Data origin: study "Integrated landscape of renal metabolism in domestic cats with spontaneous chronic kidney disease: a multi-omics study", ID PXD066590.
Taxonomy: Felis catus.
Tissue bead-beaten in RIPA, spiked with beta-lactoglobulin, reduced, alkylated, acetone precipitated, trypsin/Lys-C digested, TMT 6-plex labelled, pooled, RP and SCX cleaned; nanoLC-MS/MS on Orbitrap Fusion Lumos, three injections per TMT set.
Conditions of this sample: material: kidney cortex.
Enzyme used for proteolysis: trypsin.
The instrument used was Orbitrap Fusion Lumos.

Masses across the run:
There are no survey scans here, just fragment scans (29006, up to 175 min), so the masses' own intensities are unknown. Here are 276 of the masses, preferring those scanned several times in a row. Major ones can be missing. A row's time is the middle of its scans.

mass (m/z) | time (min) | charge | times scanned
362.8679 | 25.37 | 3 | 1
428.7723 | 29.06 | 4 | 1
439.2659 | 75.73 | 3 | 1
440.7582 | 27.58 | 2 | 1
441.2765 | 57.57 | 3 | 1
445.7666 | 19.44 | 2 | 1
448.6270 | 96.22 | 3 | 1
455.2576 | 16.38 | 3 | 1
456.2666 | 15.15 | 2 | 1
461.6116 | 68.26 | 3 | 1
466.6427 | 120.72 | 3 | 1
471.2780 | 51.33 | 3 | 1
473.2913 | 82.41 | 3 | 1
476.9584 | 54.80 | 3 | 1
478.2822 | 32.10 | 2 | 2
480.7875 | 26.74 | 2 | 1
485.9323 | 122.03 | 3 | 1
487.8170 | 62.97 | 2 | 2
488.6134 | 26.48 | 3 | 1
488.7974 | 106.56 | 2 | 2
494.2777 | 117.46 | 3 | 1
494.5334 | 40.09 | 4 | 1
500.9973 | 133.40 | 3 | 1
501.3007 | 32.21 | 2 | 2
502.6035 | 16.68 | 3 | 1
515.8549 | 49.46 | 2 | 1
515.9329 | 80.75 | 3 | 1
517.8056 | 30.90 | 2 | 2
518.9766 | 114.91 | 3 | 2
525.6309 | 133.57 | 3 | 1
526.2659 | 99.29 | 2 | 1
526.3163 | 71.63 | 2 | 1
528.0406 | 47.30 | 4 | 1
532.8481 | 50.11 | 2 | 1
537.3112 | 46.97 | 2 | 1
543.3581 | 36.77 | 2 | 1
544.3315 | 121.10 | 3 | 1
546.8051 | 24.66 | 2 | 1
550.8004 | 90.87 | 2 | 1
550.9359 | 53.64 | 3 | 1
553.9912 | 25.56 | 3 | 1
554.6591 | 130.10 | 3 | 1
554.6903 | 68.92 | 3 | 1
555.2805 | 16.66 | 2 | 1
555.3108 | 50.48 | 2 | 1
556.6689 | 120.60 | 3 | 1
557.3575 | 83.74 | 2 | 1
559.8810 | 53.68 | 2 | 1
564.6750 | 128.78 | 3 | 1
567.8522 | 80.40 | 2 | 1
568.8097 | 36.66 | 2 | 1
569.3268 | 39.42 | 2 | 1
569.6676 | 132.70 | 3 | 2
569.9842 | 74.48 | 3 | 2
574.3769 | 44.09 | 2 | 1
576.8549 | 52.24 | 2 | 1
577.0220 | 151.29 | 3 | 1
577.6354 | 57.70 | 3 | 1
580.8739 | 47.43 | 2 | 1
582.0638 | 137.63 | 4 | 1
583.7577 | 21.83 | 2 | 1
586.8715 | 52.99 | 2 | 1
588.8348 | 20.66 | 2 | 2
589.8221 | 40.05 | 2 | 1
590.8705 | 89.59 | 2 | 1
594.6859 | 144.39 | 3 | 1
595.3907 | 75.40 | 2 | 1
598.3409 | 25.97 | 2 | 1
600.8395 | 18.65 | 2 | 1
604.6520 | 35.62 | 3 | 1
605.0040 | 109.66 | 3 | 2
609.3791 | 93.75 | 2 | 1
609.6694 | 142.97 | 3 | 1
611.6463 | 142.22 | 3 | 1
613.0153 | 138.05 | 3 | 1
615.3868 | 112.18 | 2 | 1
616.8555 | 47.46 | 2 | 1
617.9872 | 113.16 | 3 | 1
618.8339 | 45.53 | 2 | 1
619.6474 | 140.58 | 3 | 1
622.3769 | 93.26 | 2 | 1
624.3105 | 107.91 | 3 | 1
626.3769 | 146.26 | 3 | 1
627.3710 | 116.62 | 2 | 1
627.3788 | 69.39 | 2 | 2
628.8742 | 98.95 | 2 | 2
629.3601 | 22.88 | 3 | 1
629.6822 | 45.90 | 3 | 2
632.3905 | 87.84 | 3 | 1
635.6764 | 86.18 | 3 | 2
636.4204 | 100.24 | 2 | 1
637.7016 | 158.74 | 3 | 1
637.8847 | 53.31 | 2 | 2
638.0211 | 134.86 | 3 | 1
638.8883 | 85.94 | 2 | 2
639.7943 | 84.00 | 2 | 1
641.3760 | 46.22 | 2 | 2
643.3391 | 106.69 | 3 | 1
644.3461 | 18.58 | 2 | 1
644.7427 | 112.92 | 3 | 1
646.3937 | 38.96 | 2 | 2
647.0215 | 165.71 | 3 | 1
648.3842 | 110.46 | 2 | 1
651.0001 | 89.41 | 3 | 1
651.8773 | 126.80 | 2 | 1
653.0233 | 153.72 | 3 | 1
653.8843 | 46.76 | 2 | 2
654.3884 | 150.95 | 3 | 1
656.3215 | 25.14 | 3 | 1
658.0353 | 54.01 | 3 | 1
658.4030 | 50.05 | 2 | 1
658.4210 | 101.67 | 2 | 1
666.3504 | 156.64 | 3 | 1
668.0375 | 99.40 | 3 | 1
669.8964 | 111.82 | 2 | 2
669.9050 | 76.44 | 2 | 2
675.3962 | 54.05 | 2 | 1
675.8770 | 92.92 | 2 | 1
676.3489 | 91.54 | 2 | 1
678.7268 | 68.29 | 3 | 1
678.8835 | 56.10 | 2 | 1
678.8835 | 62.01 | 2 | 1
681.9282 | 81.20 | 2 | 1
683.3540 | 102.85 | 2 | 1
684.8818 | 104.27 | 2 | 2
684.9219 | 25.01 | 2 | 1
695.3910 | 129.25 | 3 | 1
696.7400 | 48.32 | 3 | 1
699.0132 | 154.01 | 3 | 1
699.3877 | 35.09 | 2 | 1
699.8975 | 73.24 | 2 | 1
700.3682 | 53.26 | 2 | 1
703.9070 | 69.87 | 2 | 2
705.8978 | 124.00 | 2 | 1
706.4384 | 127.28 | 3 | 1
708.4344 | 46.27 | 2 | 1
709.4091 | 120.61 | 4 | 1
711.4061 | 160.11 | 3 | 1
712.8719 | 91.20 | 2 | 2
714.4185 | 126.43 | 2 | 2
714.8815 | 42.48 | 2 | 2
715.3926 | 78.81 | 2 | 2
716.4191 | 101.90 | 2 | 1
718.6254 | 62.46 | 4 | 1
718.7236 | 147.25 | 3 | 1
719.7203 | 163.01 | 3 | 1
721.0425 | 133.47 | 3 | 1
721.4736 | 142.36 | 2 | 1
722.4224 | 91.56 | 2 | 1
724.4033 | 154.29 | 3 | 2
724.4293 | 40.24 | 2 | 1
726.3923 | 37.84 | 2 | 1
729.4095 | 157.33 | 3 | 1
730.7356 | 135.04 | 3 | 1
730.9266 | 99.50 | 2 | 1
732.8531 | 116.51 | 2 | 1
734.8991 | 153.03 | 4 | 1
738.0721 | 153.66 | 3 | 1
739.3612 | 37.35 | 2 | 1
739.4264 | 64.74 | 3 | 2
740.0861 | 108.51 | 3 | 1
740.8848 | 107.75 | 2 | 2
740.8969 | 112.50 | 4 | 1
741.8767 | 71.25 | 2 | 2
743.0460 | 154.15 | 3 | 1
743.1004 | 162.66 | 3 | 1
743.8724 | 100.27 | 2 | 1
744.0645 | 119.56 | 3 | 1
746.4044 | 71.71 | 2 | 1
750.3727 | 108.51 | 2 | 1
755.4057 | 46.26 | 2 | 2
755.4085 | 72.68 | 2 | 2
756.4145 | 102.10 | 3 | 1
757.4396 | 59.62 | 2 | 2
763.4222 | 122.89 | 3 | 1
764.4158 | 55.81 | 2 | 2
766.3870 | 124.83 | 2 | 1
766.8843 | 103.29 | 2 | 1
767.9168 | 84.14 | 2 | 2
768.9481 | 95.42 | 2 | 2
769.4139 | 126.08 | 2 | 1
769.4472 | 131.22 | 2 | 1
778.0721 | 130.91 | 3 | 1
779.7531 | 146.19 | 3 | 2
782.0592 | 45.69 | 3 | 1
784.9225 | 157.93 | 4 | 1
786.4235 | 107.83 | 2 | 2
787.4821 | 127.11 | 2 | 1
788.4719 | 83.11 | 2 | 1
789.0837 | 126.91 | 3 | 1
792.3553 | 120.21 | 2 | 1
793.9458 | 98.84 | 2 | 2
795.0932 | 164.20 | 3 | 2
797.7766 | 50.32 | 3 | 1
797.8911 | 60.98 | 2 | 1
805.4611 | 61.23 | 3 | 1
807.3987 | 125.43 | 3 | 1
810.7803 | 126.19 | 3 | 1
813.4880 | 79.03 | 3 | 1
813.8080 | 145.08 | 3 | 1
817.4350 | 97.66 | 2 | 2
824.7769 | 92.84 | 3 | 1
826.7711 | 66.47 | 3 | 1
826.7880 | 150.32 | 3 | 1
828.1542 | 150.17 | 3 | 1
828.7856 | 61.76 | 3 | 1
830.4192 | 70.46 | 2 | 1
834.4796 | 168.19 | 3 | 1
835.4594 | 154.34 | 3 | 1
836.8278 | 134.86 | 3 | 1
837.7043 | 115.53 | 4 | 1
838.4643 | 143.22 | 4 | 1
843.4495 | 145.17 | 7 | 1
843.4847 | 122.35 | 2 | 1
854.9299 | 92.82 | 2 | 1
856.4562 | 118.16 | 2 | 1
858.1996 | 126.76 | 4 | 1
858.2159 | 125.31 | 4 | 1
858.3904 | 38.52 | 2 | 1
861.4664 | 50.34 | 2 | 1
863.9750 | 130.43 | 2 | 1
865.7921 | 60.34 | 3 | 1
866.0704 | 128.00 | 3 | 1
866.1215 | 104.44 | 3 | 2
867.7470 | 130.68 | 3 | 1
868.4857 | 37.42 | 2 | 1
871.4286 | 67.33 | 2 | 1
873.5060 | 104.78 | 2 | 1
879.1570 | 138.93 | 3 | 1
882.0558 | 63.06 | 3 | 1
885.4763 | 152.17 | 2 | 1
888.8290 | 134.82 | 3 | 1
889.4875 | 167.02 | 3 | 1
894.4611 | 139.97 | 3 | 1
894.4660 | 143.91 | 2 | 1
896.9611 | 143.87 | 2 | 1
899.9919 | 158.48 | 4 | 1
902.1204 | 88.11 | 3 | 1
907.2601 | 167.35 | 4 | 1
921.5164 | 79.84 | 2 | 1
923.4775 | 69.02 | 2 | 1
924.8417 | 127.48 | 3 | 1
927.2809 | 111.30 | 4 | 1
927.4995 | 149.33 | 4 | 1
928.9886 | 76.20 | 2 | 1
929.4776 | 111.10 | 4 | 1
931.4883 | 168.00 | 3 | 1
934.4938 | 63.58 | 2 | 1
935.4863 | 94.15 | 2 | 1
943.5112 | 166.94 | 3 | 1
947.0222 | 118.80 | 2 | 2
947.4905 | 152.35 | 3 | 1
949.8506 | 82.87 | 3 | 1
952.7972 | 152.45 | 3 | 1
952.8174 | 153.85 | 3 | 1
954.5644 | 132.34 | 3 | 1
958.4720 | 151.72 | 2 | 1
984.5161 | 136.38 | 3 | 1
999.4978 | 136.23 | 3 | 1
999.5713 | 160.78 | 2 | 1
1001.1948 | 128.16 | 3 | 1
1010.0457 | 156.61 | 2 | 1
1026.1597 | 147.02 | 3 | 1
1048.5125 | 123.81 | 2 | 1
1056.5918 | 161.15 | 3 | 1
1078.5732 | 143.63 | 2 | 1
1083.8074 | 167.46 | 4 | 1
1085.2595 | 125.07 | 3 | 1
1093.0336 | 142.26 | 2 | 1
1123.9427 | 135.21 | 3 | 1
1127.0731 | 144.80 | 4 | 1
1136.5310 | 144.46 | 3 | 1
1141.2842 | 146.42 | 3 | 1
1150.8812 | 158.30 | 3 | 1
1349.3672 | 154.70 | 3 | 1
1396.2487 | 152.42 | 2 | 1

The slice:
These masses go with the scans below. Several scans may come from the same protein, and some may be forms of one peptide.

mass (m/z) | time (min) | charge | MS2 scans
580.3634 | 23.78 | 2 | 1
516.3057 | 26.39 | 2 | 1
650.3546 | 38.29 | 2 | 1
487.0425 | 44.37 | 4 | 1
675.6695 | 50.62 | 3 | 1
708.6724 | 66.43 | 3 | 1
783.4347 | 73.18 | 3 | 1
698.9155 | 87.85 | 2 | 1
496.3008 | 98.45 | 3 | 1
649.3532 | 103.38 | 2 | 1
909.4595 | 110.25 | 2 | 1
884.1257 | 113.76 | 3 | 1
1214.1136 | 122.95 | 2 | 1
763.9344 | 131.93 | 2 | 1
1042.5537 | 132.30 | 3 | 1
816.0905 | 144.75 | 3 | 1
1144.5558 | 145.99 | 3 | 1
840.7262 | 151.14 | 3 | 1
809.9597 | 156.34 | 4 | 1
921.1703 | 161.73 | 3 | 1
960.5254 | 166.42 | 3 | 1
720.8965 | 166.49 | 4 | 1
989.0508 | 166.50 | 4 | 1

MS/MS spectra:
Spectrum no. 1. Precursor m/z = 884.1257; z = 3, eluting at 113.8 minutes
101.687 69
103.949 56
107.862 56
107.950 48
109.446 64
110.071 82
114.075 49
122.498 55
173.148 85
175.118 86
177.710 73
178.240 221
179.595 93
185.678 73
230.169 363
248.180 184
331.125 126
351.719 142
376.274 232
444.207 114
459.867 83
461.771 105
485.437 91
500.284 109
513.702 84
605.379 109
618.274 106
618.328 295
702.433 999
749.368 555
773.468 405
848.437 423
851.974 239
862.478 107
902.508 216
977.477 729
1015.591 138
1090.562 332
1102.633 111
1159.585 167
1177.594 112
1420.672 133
Fragment assignments:
  376.274 y1+
  605.379 y3+
  702.433 y4+
  351.719 y4++
  773.468 y5+
  902.508 y6+
  1015.591 y7+
  1102.633 y8+
  618.328 b4+
  749.368 b5+
  848.437 b6+
  977.477 b7+
  1090.562 b8+
  1177.594 b9+
  1420.672 b11+
  1159.585 b9-H2O+
  331.125 internal-SQD
  444.207 internal-LSQD
  230.169 tag ion
Rank 1: (+229.16)-SETAMVELSQDQSLEAPTQK(+229.16)
Estimated probability: 99%
Protein: Histone deacetylase domain-containing protein (HDAC6, A0ABI7WAT4)

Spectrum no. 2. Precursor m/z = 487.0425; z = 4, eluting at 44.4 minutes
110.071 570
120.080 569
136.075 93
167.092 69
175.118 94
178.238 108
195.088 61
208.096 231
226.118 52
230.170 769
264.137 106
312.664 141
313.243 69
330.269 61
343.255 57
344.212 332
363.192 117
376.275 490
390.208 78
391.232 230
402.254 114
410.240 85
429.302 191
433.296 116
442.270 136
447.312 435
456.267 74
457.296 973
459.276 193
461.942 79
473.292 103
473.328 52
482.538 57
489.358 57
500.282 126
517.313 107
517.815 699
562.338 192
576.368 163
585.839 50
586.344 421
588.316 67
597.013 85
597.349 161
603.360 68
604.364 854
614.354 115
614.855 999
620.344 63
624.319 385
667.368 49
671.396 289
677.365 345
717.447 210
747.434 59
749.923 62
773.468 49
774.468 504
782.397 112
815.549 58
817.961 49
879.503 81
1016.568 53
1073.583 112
Fragment assignments:
  376.275 y1+
  447.312 y2+
  562.338 y3+
  677.365 y4+
  517.815 y5++
  586.344 y6++
  391.232 y6+++
  614.855 y7++
  410.240 y7+++
  671.396 y8++
  344.212 b1+
  457.296 b2+
  604.364 b3+
  717.447 b4+
  774.468 b5+
  456.267 b6++
  461.942 b8+++
  749.923 b9++
  500.282 b9+++
  429.302 a2+
  576.368 a3+
  482.538 prec-H2O++++
  167.092 internal-GH-CO
  195.088 internal-GH
  473.292 internal-K(+229.16)D
  588.316 internal-K(+229.16)DD
  667.368 internal-GHK(+229.16)D
  110.071 immonium H
  120.080 immonium F
  230.170 tag ion
Rank 1: (+229.16)-NLFLGHK(+229.16)DDAK(+229.16)
Estimated probability: 99%
Protein: Haptoglobin (E3UTY9)

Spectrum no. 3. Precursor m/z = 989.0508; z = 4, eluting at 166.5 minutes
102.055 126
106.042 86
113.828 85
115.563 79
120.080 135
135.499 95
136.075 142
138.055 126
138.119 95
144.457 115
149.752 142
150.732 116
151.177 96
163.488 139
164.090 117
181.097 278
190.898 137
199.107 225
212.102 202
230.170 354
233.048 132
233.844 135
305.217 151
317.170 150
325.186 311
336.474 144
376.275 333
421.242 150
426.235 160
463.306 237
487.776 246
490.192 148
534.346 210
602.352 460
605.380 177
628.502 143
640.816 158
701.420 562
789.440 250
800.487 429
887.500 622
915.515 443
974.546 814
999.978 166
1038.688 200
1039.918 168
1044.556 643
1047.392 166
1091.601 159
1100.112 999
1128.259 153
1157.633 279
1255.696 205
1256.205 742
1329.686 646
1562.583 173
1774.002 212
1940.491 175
Fragment assignments:
  376.275 y1+
  974.546 y6+
  487.776 y6++
  1774.002 y13+
  887.500 y13++
  1100.112 y17++
  1255.696 y20++
  602.352 b3+
  701.420 b4+
  800.487 b5+
  915.515 b6+
  1044.556 b7+
  1157.633 b8+
  1329.686 b10+
  1091.601 y17-NH3++
  181.097 internal-PT-H2O
  199.107 internal-PT
  212.102 internal-PN
  325.186 internal-LPN
  426.235 internal-TLPN
  102.055 immonium E
  120.080 immonium F
  230.170 tag ion
  1256.205 y20++ 13C
Rank 1: (+229.16)-MIQVVDEIDGIPTLPNLTPLFITIDPERDTK(+229.16) with an M+1 precursor
Estimated probability: 90%
Protein: Thioredoxin domain-containing protein (SCO1, A0ABI8AB32)

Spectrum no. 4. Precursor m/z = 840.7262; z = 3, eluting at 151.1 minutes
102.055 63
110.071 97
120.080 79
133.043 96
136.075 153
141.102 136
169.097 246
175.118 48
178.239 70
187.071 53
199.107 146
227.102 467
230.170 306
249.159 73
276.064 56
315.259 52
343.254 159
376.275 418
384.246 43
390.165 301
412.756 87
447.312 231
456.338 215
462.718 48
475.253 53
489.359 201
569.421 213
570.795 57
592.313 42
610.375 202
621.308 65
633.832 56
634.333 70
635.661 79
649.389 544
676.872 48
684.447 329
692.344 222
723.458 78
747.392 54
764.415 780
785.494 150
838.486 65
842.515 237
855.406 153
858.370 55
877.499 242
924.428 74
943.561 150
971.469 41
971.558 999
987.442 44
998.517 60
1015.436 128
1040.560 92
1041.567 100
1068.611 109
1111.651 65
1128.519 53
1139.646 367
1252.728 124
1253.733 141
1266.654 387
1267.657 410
Fragment assignments:
  376.275 y1+
  447.312 y2+
  610.375 y3+
  723.458 y4+
  838.486 y5+
  998.517 y6+
  621.308 b3+
  692.344 b4+
  855.406 b5+
  1015.436 b6+
  1128.519 b7+
  987.442 a6+
  102.055 immonium E
  120.080 immonium F
  133.043 immonium C(cam)
  136.075 immonium Y
  230.170 tag ion
Rank 1: (+229.16)-DEFAYC(+57.02)LSC(+57.02)FC(+57.02)DLYAK(+229.16)
Estimated probability: 99%
Protein: LIM zinc-binding domain-containing protein (FHL2, A0ABI7W450)

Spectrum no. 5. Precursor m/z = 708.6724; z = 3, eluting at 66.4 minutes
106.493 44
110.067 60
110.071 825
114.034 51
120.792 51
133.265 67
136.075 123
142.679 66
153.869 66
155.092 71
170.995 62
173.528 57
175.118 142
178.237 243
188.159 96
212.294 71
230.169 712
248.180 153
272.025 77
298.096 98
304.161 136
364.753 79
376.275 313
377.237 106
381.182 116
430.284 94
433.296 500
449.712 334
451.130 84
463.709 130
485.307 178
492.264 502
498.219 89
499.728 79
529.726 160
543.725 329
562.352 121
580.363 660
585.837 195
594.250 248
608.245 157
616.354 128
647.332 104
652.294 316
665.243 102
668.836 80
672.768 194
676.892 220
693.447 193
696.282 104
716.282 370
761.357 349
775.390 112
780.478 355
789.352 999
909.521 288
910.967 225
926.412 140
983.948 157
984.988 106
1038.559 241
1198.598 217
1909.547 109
Fragment assignments:
  376.275 y1+
  433.296 y2+
  580.363 y3+
  693.447 y4+
  780.478 y5+
  909.521 y6+
  1038.559 y7+
  1198.598 y8+
  377.237 b1+
  492.264 b2+
  652.294 b3+
  789.352 b4+
  926.412 b5+
  463.709 b5++
  543.725 b6++
  608.245 b7++
  672.768 b8++
  716.282 b9++
  562.352 y3-H2O+
  761.357 a4+
  298.096 internal-C(+57.02)H
  110.071 immonium H
  230.169 tag ion
Rank 1: (+229.16)-FDC(+57.02)HHC(+57.02)EESLFGK(+229.16)
Estimated probability: 99%
Protein: LIM zinc-binding domain-containing protein (FHL2, A0ABI7W450)

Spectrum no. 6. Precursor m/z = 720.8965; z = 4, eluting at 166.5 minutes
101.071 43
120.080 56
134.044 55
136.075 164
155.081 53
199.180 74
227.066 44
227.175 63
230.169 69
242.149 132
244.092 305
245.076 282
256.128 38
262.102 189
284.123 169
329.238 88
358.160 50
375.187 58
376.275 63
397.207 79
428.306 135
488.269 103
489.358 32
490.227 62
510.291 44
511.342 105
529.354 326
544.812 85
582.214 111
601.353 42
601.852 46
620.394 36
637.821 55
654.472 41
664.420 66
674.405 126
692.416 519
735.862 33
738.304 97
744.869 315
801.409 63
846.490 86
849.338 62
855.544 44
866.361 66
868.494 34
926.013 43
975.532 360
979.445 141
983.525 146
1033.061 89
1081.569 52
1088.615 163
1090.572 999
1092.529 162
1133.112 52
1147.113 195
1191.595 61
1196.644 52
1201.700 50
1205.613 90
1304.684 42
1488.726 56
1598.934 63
Fragment assignments:
  134.044 y1+
  262.102 y2+
  375.187 y3+
  488.269 y4+
  329.238 b1+
  428.306 b2+
  529.354 b3+
  692.416 b4+
  846.490 b6+
  975.532 b7+
  1088.615 b8+
  1201.700 b9+
  1598.934 b13+
  868.494 b14++
  926.013 b15++
  983.525 b16++
  1033.061 b17++
  1090.572 b18++
  1147.113 b19++
  1196.644 b20++
  244.092 y2-H2O+
  245.076 y2-NH3+
  358.160 y3-NH3+
  511.342 b3-H2O+
  674.405 b4-H2O+
  1081.569 b18-H2O++
  664.420 a4+
  155.081 internal-PG
  199.180 internal-LL-CO
  227.175 internal-LL
  242.149 internal-LQ
  284.123 internal-PGE
  397.207 internal-PGEL
  510.291 internal-PGELL
  101.071 immonium Q
  136.075 immonium Y
  230.169 tag ion
Rank 1: (+229.16)-VVTYPGELLLQGVHDDVDIVLLQD with an M+1 precursor
Estimated probability: 99%
Protein: Costars family protein ABRACL (ABRACL, A0ABI7X2B7)

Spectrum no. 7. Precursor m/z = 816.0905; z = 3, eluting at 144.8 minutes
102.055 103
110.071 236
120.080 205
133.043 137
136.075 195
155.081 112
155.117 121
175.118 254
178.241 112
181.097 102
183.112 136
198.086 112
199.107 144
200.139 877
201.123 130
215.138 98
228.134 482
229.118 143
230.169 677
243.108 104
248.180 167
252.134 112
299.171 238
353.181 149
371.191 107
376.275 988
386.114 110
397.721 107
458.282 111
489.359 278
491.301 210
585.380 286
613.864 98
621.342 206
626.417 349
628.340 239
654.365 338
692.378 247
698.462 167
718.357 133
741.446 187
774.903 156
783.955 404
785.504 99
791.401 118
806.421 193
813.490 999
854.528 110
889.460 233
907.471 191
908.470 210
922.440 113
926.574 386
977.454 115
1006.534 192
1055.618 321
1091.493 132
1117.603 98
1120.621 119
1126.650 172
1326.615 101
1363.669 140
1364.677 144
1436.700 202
Fragment assignments:
  376.275 y1+
  491.301 y2+
  654.365 y3+
  977.454 y5+
  1091.493 y6+
  585.380 b3+
  698.462 b4+
  813.490 b5+
  926.574 b6+
  1055.618 b7+
  1126.650 b8+
  922.440 y13-H2O++
  102.055 immonium E
  133.043 immonium C(cam)
  136.075 immonium Y
  230.169 tag ion
Rank 1: (+229.16)-ILEIDIEATQNC(+57.02)YYDK(+229.16)
Estimated probability: 99%
Protein: Cubilin (CUBN, A0ABI7YTC7)

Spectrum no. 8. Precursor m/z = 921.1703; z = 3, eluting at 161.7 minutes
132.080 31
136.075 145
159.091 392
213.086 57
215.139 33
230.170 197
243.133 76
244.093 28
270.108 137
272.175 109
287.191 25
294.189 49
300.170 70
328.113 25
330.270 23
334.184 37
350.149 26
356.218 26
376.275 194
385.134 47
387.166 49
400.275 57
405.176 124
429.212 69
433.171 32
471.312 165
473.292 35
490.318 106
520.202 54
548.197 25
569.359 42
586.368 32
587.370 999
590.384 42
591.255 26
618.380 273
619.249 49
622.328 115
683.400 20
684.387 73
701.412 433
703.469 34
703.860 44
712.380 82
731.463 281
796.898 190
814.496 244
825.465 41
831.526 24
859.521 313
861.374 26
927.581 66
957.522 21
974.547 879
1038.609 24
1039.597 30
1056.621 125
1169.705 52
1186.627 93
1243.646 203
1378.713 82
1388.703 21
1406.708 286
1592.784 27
Fragment assignments:
  376.275 y1+
  490.318 y2+
  587.370 y3+
  294.189 y3++
  701.412 y4+
  814.496 y5+
  927.581 y6+
  1056.621 y7+
  1169.705 y8+
  287.191 b1+
  400.275 b2+
  471.312 b3+
  618.380 b4+
  731.463 b5+
  859.521 b6+
  974.547 b7+
  1186.627 b9+
  1243.646 b10+
  1406.708 b11+
  1592.784 b12+
  473.292 y2-NH3+
  569.359 y3-H2O+
  683.400 y4-H2O+
  684.387 y4-NH3+
  1038.609 y7-H2O+
  1039.597 y7-NH3+
  957.522 b7-NH3+
  1388.703 b11-H2O+
  590.384 a4+
  703.469 a5+
  831.526 a6+
  1378.713 a11+
  213.086 internal-DP
  215.139 internal-IE-CO
  243.133 internal-IE
  244.093 internal-QD
  270.108 internal-PDG
  272.175 internal-WI-CO
  300.170 internal-WI
  328.113 internal-DPD
  350.149 internal-YW
  356.218 internal-IEI
  385.134 internal-DPDG
  429.212 internal-WIE
  433.171 internal-PDGY
  619.249 internal-PDGYW
  136.075 immonium Y
  159.091 immonium W
  230.170 tag ion
Rank 1: (+229.16)-GLAFIQDPDGYWIEILNPNK(+229.16)
Estimated probability: 99%
Protein: Lactoylglutathione lyase (GLO1, A0ABI7ZTD3)

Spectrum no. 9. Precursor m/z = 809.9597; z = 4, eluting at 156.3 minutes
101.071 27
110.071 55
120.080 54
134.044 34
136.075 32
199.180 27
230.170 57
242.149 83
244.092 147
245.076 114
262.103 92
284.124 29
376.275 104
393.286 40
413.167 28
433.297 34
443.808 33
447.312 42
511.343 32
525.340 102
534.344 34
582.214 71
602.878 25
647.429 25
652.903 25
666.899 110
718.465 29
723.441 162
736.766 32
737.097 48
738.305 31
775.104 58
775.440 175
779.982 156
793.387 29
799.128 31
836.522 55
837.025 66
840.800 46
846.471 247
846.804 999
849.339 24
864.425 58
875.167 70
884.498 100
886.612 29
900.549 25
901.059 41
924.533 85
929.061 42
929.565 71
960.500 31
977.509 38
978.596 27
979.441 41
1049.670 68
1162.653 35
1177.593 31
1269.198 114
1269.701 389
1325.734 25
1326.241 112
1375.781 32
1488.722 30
Fragment assignments:
  134.044 y1+
  262.103 y2+
  393.286 b3++
  886.612 b4+
  443.808 b4++
  1049.670 b5+
  525.340 b5++
  666.899 b8++
  723.441 b9++
  779.982 b10++
  836.522 b11++
  900.549 b12++
  929.061 b13++
  978.596 b14++
  736.766 b16+++
  775.104 b17+++
  1269.198 b19++
  846.471 b19+++
  1325.734 b20++
  244.092 y2-H2O+
  245.076 y2-NH3+
  284.124 internal-PGE
  101.071 immonium Q
  110.071 immonium H
  136.075 immonium Y
  230.170 tag ion
  737.097 b16+++ 13C
  837.025 b11++ 13C
  929.565 b13++ 13C
Rank 1: (+229.16)-K(+229.16)VVTYPGELLLQGVHDDVDIVLLQD
Estimated probability: 99%
Protein: Costars family protein ABRACL (ABRACL, A0ABI7X2B7)

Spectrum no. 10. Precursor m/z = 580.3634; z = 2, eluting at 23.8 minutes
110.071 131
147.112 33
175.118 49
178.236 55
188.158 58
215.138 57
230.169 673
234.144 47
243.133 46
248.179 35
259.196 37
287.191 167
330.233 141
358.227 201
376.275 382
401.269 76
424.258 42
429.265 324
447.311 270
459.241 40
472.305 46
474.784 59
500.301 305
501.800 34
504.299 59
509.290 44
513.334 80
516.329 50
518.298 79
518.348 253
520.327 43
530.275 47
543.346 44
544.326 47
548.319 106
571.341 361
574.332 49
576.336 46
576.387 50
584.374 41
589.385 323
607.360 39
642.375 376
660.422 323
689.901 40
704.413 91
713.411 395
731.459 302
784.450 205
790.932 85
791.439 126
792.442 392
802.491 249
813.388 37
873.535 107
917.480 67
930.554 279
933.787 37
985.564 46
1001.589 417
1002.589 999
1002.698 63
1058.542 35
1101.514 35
Fragment assignments:
  376.275 y1+
  447.311 y2+
  518.348 y3+
  589.385 y4+
  660.422 y5+
  731.459 y6+
  802.491 y7+
  873.535 y8+
  287.191 b1+
  358.227 b2+
  429.265 b3+
  500.301 b4+
  571.341 b5+
  642.375 b6+
  713.411 b7+
  784.450 b8+
  259.196 a1+
  330.233 a2+
  401.269 a3+
  472.305 a4+
  543.346 a5+
  230.169 tag ion
Rank 1: (+229.16)-GAAAAAAAK(+229.16)
Estimated probability: 99%
Protein: Large ribosomal subunit protein eL14 (A0ABI7WMV8)

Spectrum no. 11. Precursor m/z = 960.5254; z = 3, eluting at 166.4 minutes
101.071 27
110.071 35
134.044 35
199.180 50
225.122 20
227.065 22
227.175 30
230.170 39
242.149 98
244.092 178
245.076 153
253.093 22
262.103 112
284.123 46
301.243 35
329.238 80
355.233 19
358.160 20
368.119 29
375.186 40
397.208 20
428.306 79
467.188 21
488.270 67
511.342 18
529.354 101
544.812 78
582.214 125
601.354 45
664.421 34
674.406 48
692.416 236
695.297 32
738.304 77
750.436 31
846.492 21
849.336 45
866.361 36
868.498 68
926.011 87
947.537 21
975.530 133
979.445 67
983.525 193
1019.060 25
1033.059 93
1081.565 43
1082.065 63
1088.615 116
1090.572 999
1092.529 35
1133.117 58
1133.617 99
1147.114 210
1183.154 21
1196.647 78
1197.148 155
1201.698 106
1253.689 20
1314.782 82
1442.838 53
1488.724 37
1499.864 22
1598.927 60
Against scan 9, the neutral mass is about 357.26 Da lighter. Shared peaks include that scan's y1+ and y2+. Moved by the same mass, divided by the ion's charge: that scan's b4+ to 529.354 (b3+ here), b5+ to 692.416 (b4+ here), b19++ to 1090.572 (b18++ here), b20++ to 1147.114 (b19++ here).
Fragment assignments:
  134.044 y1+
  262.103 y2+
  375.186 y3+
  488.270 y4+
  329.238 b1+
  428.306 b2+
  529.354 b3+
  692.416 b4+
  846.492 b6+
  975.530 b7+
  1088.615 b8+
  1201.698 b9+
  1314.782 b10+
  1442.838 b11+
  1499.864 b12+
  1598.927 b13+
  868.498 b14++
  926.011 b15++
  983.525 b16++
  1033.059 b17++
  1090.572 b18++
  1147.114 b19++
  1196.647 b20++
  244.092 y2-H2O+
  245.076 y2-NH3+
  358.160 y3-NH3+
  511.342 b3-H2O+
  674.406 b4-H2O+
  1081.565 b18-H2O++
  1082.065 b18-NH3++
  301.243 a1+
  664.421 a4+
  947.537 a7+
  199.180 internal-LL-CO
  227.175 internal-LL
  242.149 internal-LQ
  253.093 internal-HD
  284.123 internal-PGE
  355.233 internal-LLQ
  368.119 internal-HDD
  397.208 internal-PGEL
  467.188 internal-VHDD
  101.071 immonium Q
  110.071 immonium H
  230.170 tag ion
  1197.148 b20++ 13C
Rank 1: (+229.16)-VVTYPGELLLQGVHDDVDIVLLQD
Estimated probability: 99%
Protein: Costars family protein ABRACL (ABRACL, A0ABI7X2B7)

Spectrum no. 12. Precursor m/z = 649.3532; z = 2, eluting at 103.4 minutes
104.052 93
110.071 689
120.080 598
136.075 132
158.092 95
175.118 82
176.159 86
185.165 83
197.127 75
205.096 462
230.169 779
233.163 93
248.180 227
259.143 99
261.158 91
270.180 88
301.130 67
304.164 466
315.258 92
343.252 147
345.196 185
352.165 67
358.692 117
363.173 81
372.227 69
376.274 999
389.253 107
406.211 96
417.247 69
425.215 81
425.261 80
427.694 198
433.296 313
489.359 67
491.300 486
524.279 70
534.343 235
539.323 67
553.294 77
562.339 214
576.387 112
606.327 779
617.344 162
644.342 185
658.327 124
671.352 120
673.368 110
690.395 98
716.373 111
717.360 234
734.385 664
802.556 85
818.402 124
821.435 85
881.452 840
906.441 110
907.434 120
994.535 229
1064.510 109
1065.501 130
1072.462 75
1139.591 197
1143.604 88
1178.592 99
Fragment assignments:
  376.274 y1+
  491.300 y2+
  606.327 y3+
  734.385 y4+
  881.452 y5+
  994.535 y6+
  205.096 b2+
  304.164 b3+
  417.247 b4+
  716.373 y4-H2O+
  717.360 y4-NH3+
  358.692 y4-H2O++
  389.253 a4+
  233.163 internal-LF-CO
  261.158 internal-LF
  270.180 internal-GVL
  120.080 immonium F
  230.169 tag ion
Rank 1: FGVLFQDDK(+229.16)
Estimated probability: 99%
Protein: Costars family protein ABRACL (ABRACL, A0ABI7X2B7)

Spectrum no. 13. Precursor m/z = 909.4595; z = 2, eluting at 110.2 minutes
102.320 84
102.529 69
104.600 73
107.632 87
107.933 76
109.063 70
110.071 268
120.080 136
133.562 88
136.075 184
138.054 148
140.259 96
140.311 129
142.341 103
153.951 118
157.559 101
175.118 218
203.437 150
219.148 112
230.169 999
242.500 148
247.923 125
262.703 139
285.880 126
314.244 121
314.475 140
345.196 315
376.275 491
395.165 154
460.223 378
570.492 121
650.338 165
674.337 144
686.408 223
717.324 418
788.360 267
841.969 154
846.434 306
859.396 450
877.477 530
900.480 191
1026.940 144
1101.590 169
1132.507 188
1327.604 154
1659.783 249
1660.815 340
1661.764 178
Fragment assignments:
  376.275 y1+
  686.408 y3+
  846.434 y4+
  1101.590 y7+
  345.196 b1+
  460.223 b2+
  717.324 b4+
  788.360 b5+
  859.396 b6+
  1132.507 b8+
  120.080 immonium F
  136.075 immonium Y
  230.169 tag ion
Rank 1: (+229.16)-DDQEAALC(+57.02)FYK(+229.16)
Estimated probability: 99%
Protein: Integrin beta (ITGB5, A0ABI7ZKX3)

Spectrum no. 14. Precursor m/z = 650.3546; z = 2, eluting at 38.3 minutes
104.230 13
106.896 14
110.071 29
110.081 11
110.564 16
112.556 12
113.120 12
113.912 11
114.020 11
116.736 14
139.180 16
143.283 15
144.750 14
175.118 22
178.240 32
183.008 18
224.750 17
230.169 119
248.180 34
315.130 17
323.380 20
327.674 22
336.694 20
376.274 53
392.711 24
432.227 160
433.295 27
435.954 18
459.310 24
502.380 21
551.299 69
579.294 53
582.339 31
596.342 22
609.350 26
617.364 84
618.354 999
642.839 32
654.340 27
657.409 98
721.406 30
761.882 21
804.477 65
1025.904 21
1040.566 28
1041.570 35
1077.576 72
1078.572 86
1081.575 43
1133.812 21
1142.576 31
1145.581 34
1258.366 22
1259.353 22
Fragment assignments:
  376.274 y1+
  721.406 y4+
  432.227 b2+
  579.294 b3+
  459.310 y2-CH4SO+
  657.409 y4-CH4SO+
  804.477 y5-CH4SO+
  551.299 a3+
  618.354 prec-CH4SO++
  230.169 tag ion
Rank 1: (+229.16)-SDFPTM(+15.99)K(+229.16)
Estimated probability: 90%
Protein: Lactoylglutathione lyase (GLO1, A0ABI7ZTD3)

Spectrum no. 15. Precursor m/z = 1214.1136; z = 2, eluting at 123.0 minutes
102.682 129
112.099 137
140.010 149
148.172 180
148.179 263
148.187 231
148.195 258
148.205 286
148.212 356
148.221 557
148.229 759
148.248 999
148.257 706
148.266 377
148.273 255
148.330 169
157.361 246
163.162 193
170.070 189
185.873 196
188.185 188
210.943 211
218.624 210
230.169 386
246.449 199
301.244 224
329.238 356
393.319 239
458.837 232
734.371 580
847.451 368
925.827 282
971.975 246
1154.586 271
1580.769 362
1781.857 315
Fragment assignments:
  1154.586 y10+
  1580.769 y14+
  329.238 b1+
  734.371 b5+
  847.451 b6+
  301.244 a1+
  230.169 tag ion
Rank 1: (+229.16)-VC(+57.02)GTSLPNSQLSSGEVMYLR
Estimated probability: 60%
Protein: Cubilin (CUBN, A0ABI7YTC7), if the peptide is right

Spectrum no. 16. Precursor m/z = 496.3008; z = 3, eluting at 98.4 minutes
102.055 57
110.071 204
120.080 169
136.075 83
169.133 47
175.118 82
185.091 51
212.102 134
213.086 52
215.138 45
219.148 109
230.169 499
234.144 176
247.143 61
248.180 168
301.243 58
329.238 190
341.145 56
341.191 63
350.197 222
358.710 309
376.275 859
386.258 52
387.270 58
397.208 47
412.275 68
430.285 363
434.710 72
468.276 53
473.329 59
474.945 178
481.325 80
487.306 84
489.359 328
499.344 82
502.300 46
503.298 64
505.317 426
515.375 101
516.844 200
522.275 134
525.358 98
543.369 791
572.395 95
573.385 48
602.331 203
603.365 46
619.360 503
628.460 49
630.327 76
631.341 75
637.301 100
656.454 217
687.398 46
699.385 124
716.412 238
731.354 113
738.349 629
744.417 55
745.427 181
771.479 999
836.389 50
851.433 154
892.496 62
Fragment assignments:
  376.275 y1+
  505.317 y2+
  619.360 y3+
  716.412 y4+
  358.710 y4++
  329.238 b1+
  430.285 b2+
  543.369 b3+
  656.454 b4+
  771.479 b5+
  487.306 y2-H2O+
  602.331 y3-NH3+
  699.385 y4-NH3+
  350.197 y4-NH3++
  412.275 b2-H2O+
  525.358 b3-H2O+
  301.243 a1+
  515.375 a3+
  628.460 a4+
  185.091 internal-DP-CO
  212.102 internal-PN
  213.086 internal-DP
  215.138 internal-TL
  341.145 internal-PNE
  102.055 immonium E
  230.169 tag ion
Rank 1: (+229.16)-VTLLDPNEK(+229.16)
Estimated probability: 99%
Protein: NADH-cytochrome b5 reductase (CYB5R1, A0ABI7XJ57)

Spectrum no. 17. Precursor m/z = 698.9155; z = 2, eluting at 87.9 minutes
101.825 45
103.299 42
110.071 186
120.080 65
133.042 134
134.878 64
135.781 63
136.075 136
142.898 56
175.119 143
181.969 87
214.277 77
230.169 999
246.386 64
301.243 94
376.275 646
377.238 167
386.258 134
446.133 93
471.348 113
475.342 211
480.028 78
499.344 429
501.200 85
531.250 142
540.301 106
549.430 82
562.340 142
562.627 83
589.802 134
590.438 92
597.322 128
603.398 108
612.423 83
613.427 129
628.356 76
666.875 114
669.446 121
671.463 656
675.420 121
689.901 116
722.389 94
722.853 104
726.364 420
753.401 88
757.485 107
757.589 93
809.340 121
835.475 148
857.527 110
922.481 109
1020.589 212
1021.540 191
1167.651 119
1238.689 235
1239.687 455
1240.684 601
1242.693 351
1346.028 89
Fragment assignments:
  376.275 y1+
  475.342 y2+
  671.463 y4+
  857.527 y6+
  1020.589 y7+
  377.238 b1+
  540.301 b2+
  597.322 b3+
  726.364 b4+
  922.481 b6+
  689.901 prec-H2O++
  120.080 immonium F
  136.075 immonium Y
  230.169 tag ion
Rank 1: (+229.16)-FYGEPVVK(+229.16)
Estimated probability: 99%
Protein: Saccharopine dehydrogenase-like oxidoreductase (SCCPDH, A0ABI7WRZ7)

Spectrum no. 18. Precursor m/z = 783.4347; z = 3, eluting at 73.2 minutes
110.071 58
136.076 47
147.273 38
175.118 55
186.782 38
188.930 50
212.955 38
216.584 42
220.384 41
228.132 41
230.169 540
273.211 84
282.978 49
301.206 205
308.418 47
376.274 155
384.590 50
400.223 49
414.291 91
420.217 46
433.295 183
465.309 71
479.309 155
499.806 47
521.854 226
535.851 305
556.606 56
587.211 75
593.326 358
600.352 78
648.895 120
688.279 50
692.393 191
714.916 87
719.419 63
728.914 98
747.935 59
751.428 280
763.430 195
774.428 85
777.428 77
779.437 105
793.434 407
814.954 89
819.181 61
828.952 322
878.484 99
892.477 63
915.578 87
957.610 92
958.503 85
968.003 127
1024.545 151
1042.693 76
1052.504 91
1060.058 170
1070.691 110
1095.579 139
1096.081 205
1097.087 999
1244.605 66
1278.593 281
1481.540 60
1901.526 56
Fragment assignments:
  376.274 y1+
  433.295 y2+
  593.326 y3+
  692.393 y4+
  763.430 y5+
  892.477 y6+
  1052.504 y7+
  1278.593 y9+
  968.003 y13++
  1024.545 y14++
  301.206 b1+
  414.291 b2+
  600.352 b4+
  957.610 b5+
  479.309 b5++
  1070.691 b6+
  535.851 b6++
  648.895 b8++
  728.914 b9++
  793.434 b10++
  828.952 b11++
  878.484 b12++
  958.503 b13++
  273.211 a1+
  1042.693 a6+
  777.428 prec-H2O+++
  587.211 internal-PEC(+57.02)EA
  230.169 tag ion
Rank 1: (+229.16)-AIGEK(+229.16)LPEC(+57.02)EAVC(+57.02)GK(+229.16)
Estimated probability: 99%
Protein: Haptoglobin (E3UTY9)

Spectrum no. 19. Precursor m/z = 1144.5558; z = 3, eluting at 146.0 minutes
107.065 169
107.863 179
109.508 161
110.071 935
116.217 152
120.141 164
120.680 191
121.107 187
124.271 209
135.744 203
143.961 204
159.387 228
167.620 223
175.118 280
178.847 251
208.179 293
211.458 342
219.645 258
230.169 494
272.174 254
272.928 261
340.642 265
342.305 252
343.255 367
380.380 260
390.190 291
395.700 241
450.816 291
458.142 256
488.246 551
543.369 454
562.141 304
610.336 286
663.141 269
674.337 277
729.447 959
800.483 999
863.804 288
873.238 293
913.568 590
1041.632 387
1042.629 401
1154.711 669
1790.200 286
Fragment assignments:
  175.118 y1+
  488.246 y4+
  343.255 b1+
  543.369 b3+
  729.447 b4+
  800.483 b5+
  913.568 b6+
  1041.632 b7+
  1154.711 b8+
  110.071 immonium H
  230.169 tag ion
  1042.629 b7+ 13C
Rank 1: (+229.16)-ITVWALQLHPQDC(+57.02)DQNYLEFQDSPER
Estimated probability: 90%
Protein: Cubilin (CUBN, A0ABI7YTC7)

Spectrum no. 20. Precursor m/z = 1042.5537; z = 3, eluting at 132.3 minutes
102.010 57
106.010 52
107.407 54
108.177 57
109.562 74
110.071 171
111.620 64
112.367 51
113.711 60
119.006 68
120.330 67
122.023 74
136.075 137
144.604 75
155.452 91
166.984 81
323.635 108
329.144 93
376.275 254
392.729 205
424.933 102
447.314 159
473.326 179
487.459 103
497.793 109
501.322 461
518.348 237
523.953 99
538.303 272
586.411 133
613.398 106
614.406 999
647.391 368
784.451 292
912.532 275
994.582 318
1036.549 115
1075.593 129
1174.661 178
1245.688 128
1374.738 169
Fragment assignments:
  376.275 y1+
  447.314 y2+
  518.348 y3+
  647.391 y4+
  784.451 y5+
  392.729 y5++
  994.582 y7+
  497.793 y7++
  501.322 b3+
  614.406 b4+
  912.532 b7+
  1075.593 b8+
  1174.661 b9+
  1245.688 b10+
  1374.738 b11+
  473.326 a3+
  586.411 a4+
  1036.549 prec-H2O+++
  329.144 internal-AEQ
  110.071 immonium H
  136.075 immonium Y
Rank 1: (+229.16)-TGLIPSNYVAEQAESIDNPLHEAAK(+229.16)
Estimated probability: 99%
Protein: Osteoclast-stimulating factor 1 (OSTF1, A0ABI7YQL7)

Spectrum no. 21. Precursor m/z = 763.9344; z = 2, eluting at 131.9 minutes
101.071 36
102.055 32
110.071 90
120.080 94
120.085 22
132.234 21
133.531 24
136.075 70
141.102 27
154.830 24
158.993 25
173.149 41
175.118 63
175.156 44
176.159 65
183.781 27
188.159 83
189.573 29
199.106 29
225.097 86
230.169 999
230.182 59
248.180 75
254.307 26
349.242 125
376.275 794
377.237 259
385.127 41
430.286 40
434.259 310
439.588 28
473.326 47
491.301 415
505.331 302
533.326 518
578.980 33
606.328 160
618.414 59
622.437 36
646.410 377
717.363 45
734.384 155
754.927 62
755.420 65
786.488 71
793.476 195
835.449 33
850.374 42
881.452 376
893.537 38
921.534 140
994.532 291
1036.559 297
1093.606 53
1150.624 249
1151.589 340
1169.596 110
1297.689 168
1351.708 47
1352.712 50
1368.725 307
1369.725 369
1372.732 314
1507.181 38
Against scan 12, the neutral mass is about 229.16 Da heavier. Recurring here: scan 12's y1+, y2+, y3+, y4+, y5+ and y6+. Shifted by that mass: scan 12's b2+ to 434.259, b3+ to 533.326, b4+ to 646.410.
Fragment assignments:
  376.275 y1+
  491.301 y2+
  606.328 y3+
  734.384 y4+
  881.452 y5+
  994.532 y6+
  1093.606 y7+
  1150.624 y8+
  377.237 b1+
  434.259 b2+
  533.326 b3+
  646.410 b4+
  793.476 b5+
  921.534 b6+
  1036.559 b7+
  1151.589 b8+
  717.363 y4-NH3+
  349.242 a1+
  505.331 a3+
  618.414 a4+
  893.537 a6+
  754.927 prec-H2O++
  755.420 prec-NH3++
  101.071 immonium Q
  120.080 immonium F
  230.169 tag ion
Rank 1: (+229.16)-FGVLFQDDK(+229.16)
Estimated probability: 99%
Protein: Costars family protein ABRACL (ABRACL, A0ABI7X2B7)

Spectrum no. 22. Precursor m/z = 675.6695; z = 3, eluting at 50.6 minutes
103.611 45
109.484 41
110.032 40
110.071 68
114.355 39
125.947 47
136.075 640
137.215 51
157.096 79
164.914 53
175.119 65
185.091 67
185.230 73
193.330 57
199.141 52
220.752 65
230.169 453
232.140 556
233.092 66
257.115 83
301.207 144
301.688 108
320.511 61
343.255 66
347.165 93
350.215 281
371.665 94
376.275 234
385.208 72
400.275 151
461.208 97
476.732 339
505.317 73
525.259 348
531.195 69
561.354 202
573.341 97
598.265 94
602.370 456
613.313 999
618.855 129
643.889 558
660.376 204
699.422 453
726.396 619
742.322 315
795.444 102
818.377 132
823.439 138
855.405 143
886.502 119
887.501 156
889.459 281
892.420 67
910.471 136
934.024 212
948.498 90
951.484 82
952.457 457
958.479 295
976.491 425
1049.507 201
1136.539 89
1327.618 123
Fragment assignments:
  175.119 y1+
  232.140 y2+
  347.165 y3+
  461.208 y5+
  598.265 y6+
  742.322 y8+
  371.665 y8++
  855.405 y9+
  952.457 y10+
  476.732 y10++
  1049.507 y11+
  525.259 y11++
  1136.539 y12+
  613.313 b4+
  726.396 b5+
  889.459 b6+
  976.491 b7+
  958.479 b7-H2O+
  948.498 a7+
  157.096 internal-SP-CO
  185.091 internal-SP
  110.071 immonium H
  136.075 immonium Y
  230.169 tag ion
Rank 1: (+229.16)-NGPDIYSPPLGSHGGN(+0.98)GR
Estimated probability: 99%
Protein: Cubilin (CUBN, A0ABI7YTC7)

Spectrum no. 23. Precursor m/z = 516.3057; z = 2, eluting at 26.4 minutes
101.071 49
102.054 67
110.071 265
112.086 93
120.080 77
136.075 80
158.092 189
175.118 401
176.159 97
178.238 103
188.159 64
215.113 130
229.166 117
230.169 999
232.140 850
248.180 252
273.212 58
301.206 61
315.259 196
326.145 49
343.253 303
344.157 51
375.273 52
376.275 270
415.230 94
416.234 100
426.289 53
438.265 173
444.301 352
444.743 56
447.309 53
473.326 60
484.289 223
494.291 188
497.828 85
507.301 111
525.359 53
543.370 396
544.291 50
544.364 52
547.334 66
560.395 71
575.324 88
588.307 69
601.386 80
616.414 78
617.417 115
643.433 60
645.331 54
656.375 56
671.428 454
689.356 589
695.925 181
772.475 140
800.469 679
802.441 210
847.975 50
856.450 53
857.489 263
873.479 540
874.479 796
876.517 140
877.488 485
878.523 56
Fragment assignments:
  175.118 y1+
  232.140 y2+
  588.307 y5+
  689.356 y6+
  343.253 b1+
  444.301 b2+
  543.370 b3+
  671.428 b4+
  800.469 b5+
  857.489 b6+
  158.092 y1-NH3+
  215.113 y2-NH3+
  344.157 y3-NH3+
  426.289 b2-H2O+
  525.359 b3-H2O+
  315.259 a1+
  643.433 a4+
  772.475 a5+
  507.301 prec-H2O++
  101.071 immonium Q
  102.054 immonium E
  112.086 immonium R-NH3
  230.169 tag ion
Rank 1: (+229.16)-ITVQEGR
Estimated probability: 80%
Protein: Cubilin (CUBN, A0ABI7YTC7), if the peptide is right

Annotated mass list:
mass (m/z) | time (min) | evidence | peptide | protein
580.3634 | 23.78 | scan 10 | (+229.16)-GAAAAAAAK(+229.16) | Large ribosomal subunit protein eL14 (A0ABI7WMV8)
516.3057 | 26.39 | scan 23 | (+229.16)-ITVQEGR (uncertain) | CUBN, if the peptide is right
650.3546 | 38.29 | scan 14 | (+229.16)-SDFPTM(+15.99)K(+229.16) | GLO1
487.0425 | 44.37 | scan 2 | (+229.16)-NLFLGHK(+229.16)DDAK(+229.16) | Haptoglobin (E3UTY9)
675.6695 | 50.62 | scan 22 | (+229.16)-NGPDIYSPPLGSHGGN(+0.98)GR | CUBN
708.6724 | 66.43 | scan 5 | (+229.16)-FDC(+57.02)HHC(+57.02)EESLFGK(+229.16) | FHL2
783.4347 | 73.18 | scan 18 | (+229.16)-AIGEK(+229.16)LPEC(+57.02)EAVC(+57.02)GK(+229.16) | Haptoglobin (E3UTY9)
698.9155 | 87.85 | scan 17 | (+229.16)-FYGEPVVK(+229.16) | SCCPDH
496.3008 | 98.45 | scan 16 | (+229.16)-VTLLDPNEK(+229.16) | CYB5R1
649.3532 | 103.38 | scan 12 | FGVLFQDDK(+229.16) | ABRACL
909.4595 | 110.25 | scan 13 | (+229.16)-DDQEAALC(+57.02)FYK(+229.16) | ITGB5
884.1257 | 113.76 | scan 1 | (+229.16)-SETAMVELSQDQSLEAPTQK(+229.16) | HDAC6
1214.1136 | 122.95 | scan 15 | (+229.16)-VC(+57.02)GTSLPNSQLSSGEVMYLR (uncertain) | CUBN, if the peptide is right
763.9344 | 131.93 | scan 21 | (+229.16)-FGVLFQDDK(+229.16) | ABRACL
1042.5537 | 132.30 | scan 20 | (+229.16)-TGLIPSNYVAEQAESIDNPLHEAAK(+229.16) | OSTF1
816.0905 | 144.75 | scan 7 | (+229.16)-ILEIDIEATQNC(+57.02)YYDK(+229.16) | CUBN
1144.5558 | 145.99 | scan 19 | (+229.16)-ITVWALQLHPQDC(+57.02)DQNYLEFQDSPER | CUBN
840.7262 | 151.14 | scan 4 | (+229.16)-DEFAYC(+57.02)LSC(+57.02)FC(+57.02)DLYAK(+229.16) | FHL2
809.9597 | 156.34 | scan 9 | (+229.16)-K(+229.16)VVTYPGELLLQGVHDDVDIVLLQD | ABRACL
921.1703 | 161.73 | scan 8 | (+229.16)-GLAFIQDPDGYWIEILNPNK(+229.16) | GLO1
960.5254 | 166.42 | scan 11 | (+229.16)-VVTYPGELLLQGVHDDVDIVLLQD | ABRACL
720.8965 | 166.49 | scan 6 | (+229.16)-VVTYPGELLLQGVHDDVDIVLLQD with an M+1 precursor | ABRACL
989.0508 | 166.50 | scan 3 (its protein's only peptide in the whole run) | (+229.16)-MIQVVDEIDGIPTLPNLTPLFITIDPERDTK(+229.16) with an M+1 precursor | SCO1 (rests on one peptide)

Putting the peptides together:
- Scans 2 and 18: 2 peptides of Haptoglobin (E3UTY9). These scans cover residues 78-92 and 144-154 of its 347 residues.
- Scans 4 and 5: 2 peptides of LIM zinc-binding domain-containing protein (FHL2, A0ABI7W450). These scans cover residues 6-18 and 205-220 of its 280 residues.
- Scans 6, 9, 11, 12 and 21: 3 peptides of Costars family protein ABRACL (ABRACL, A0ABI7X2B7). These scans cover residues 78-86 and 105-129 of its 129 residues.
- Scans 7, 19 and 22: 3 peptides of Cubilin (CUBN, A0ABI7YTC7). These scans cover residues 1891-1906, 2154-2171 and 3317-3342 of its 3620 residues. Scans 15 and 23 may belong here too.
- Scans 8 and 14: 2 peptides of Lactoylglutathione lyase (GLO1, A0ABI7ZTD3). These scans cover residues 61-67 and 160-179 of its 184 residues.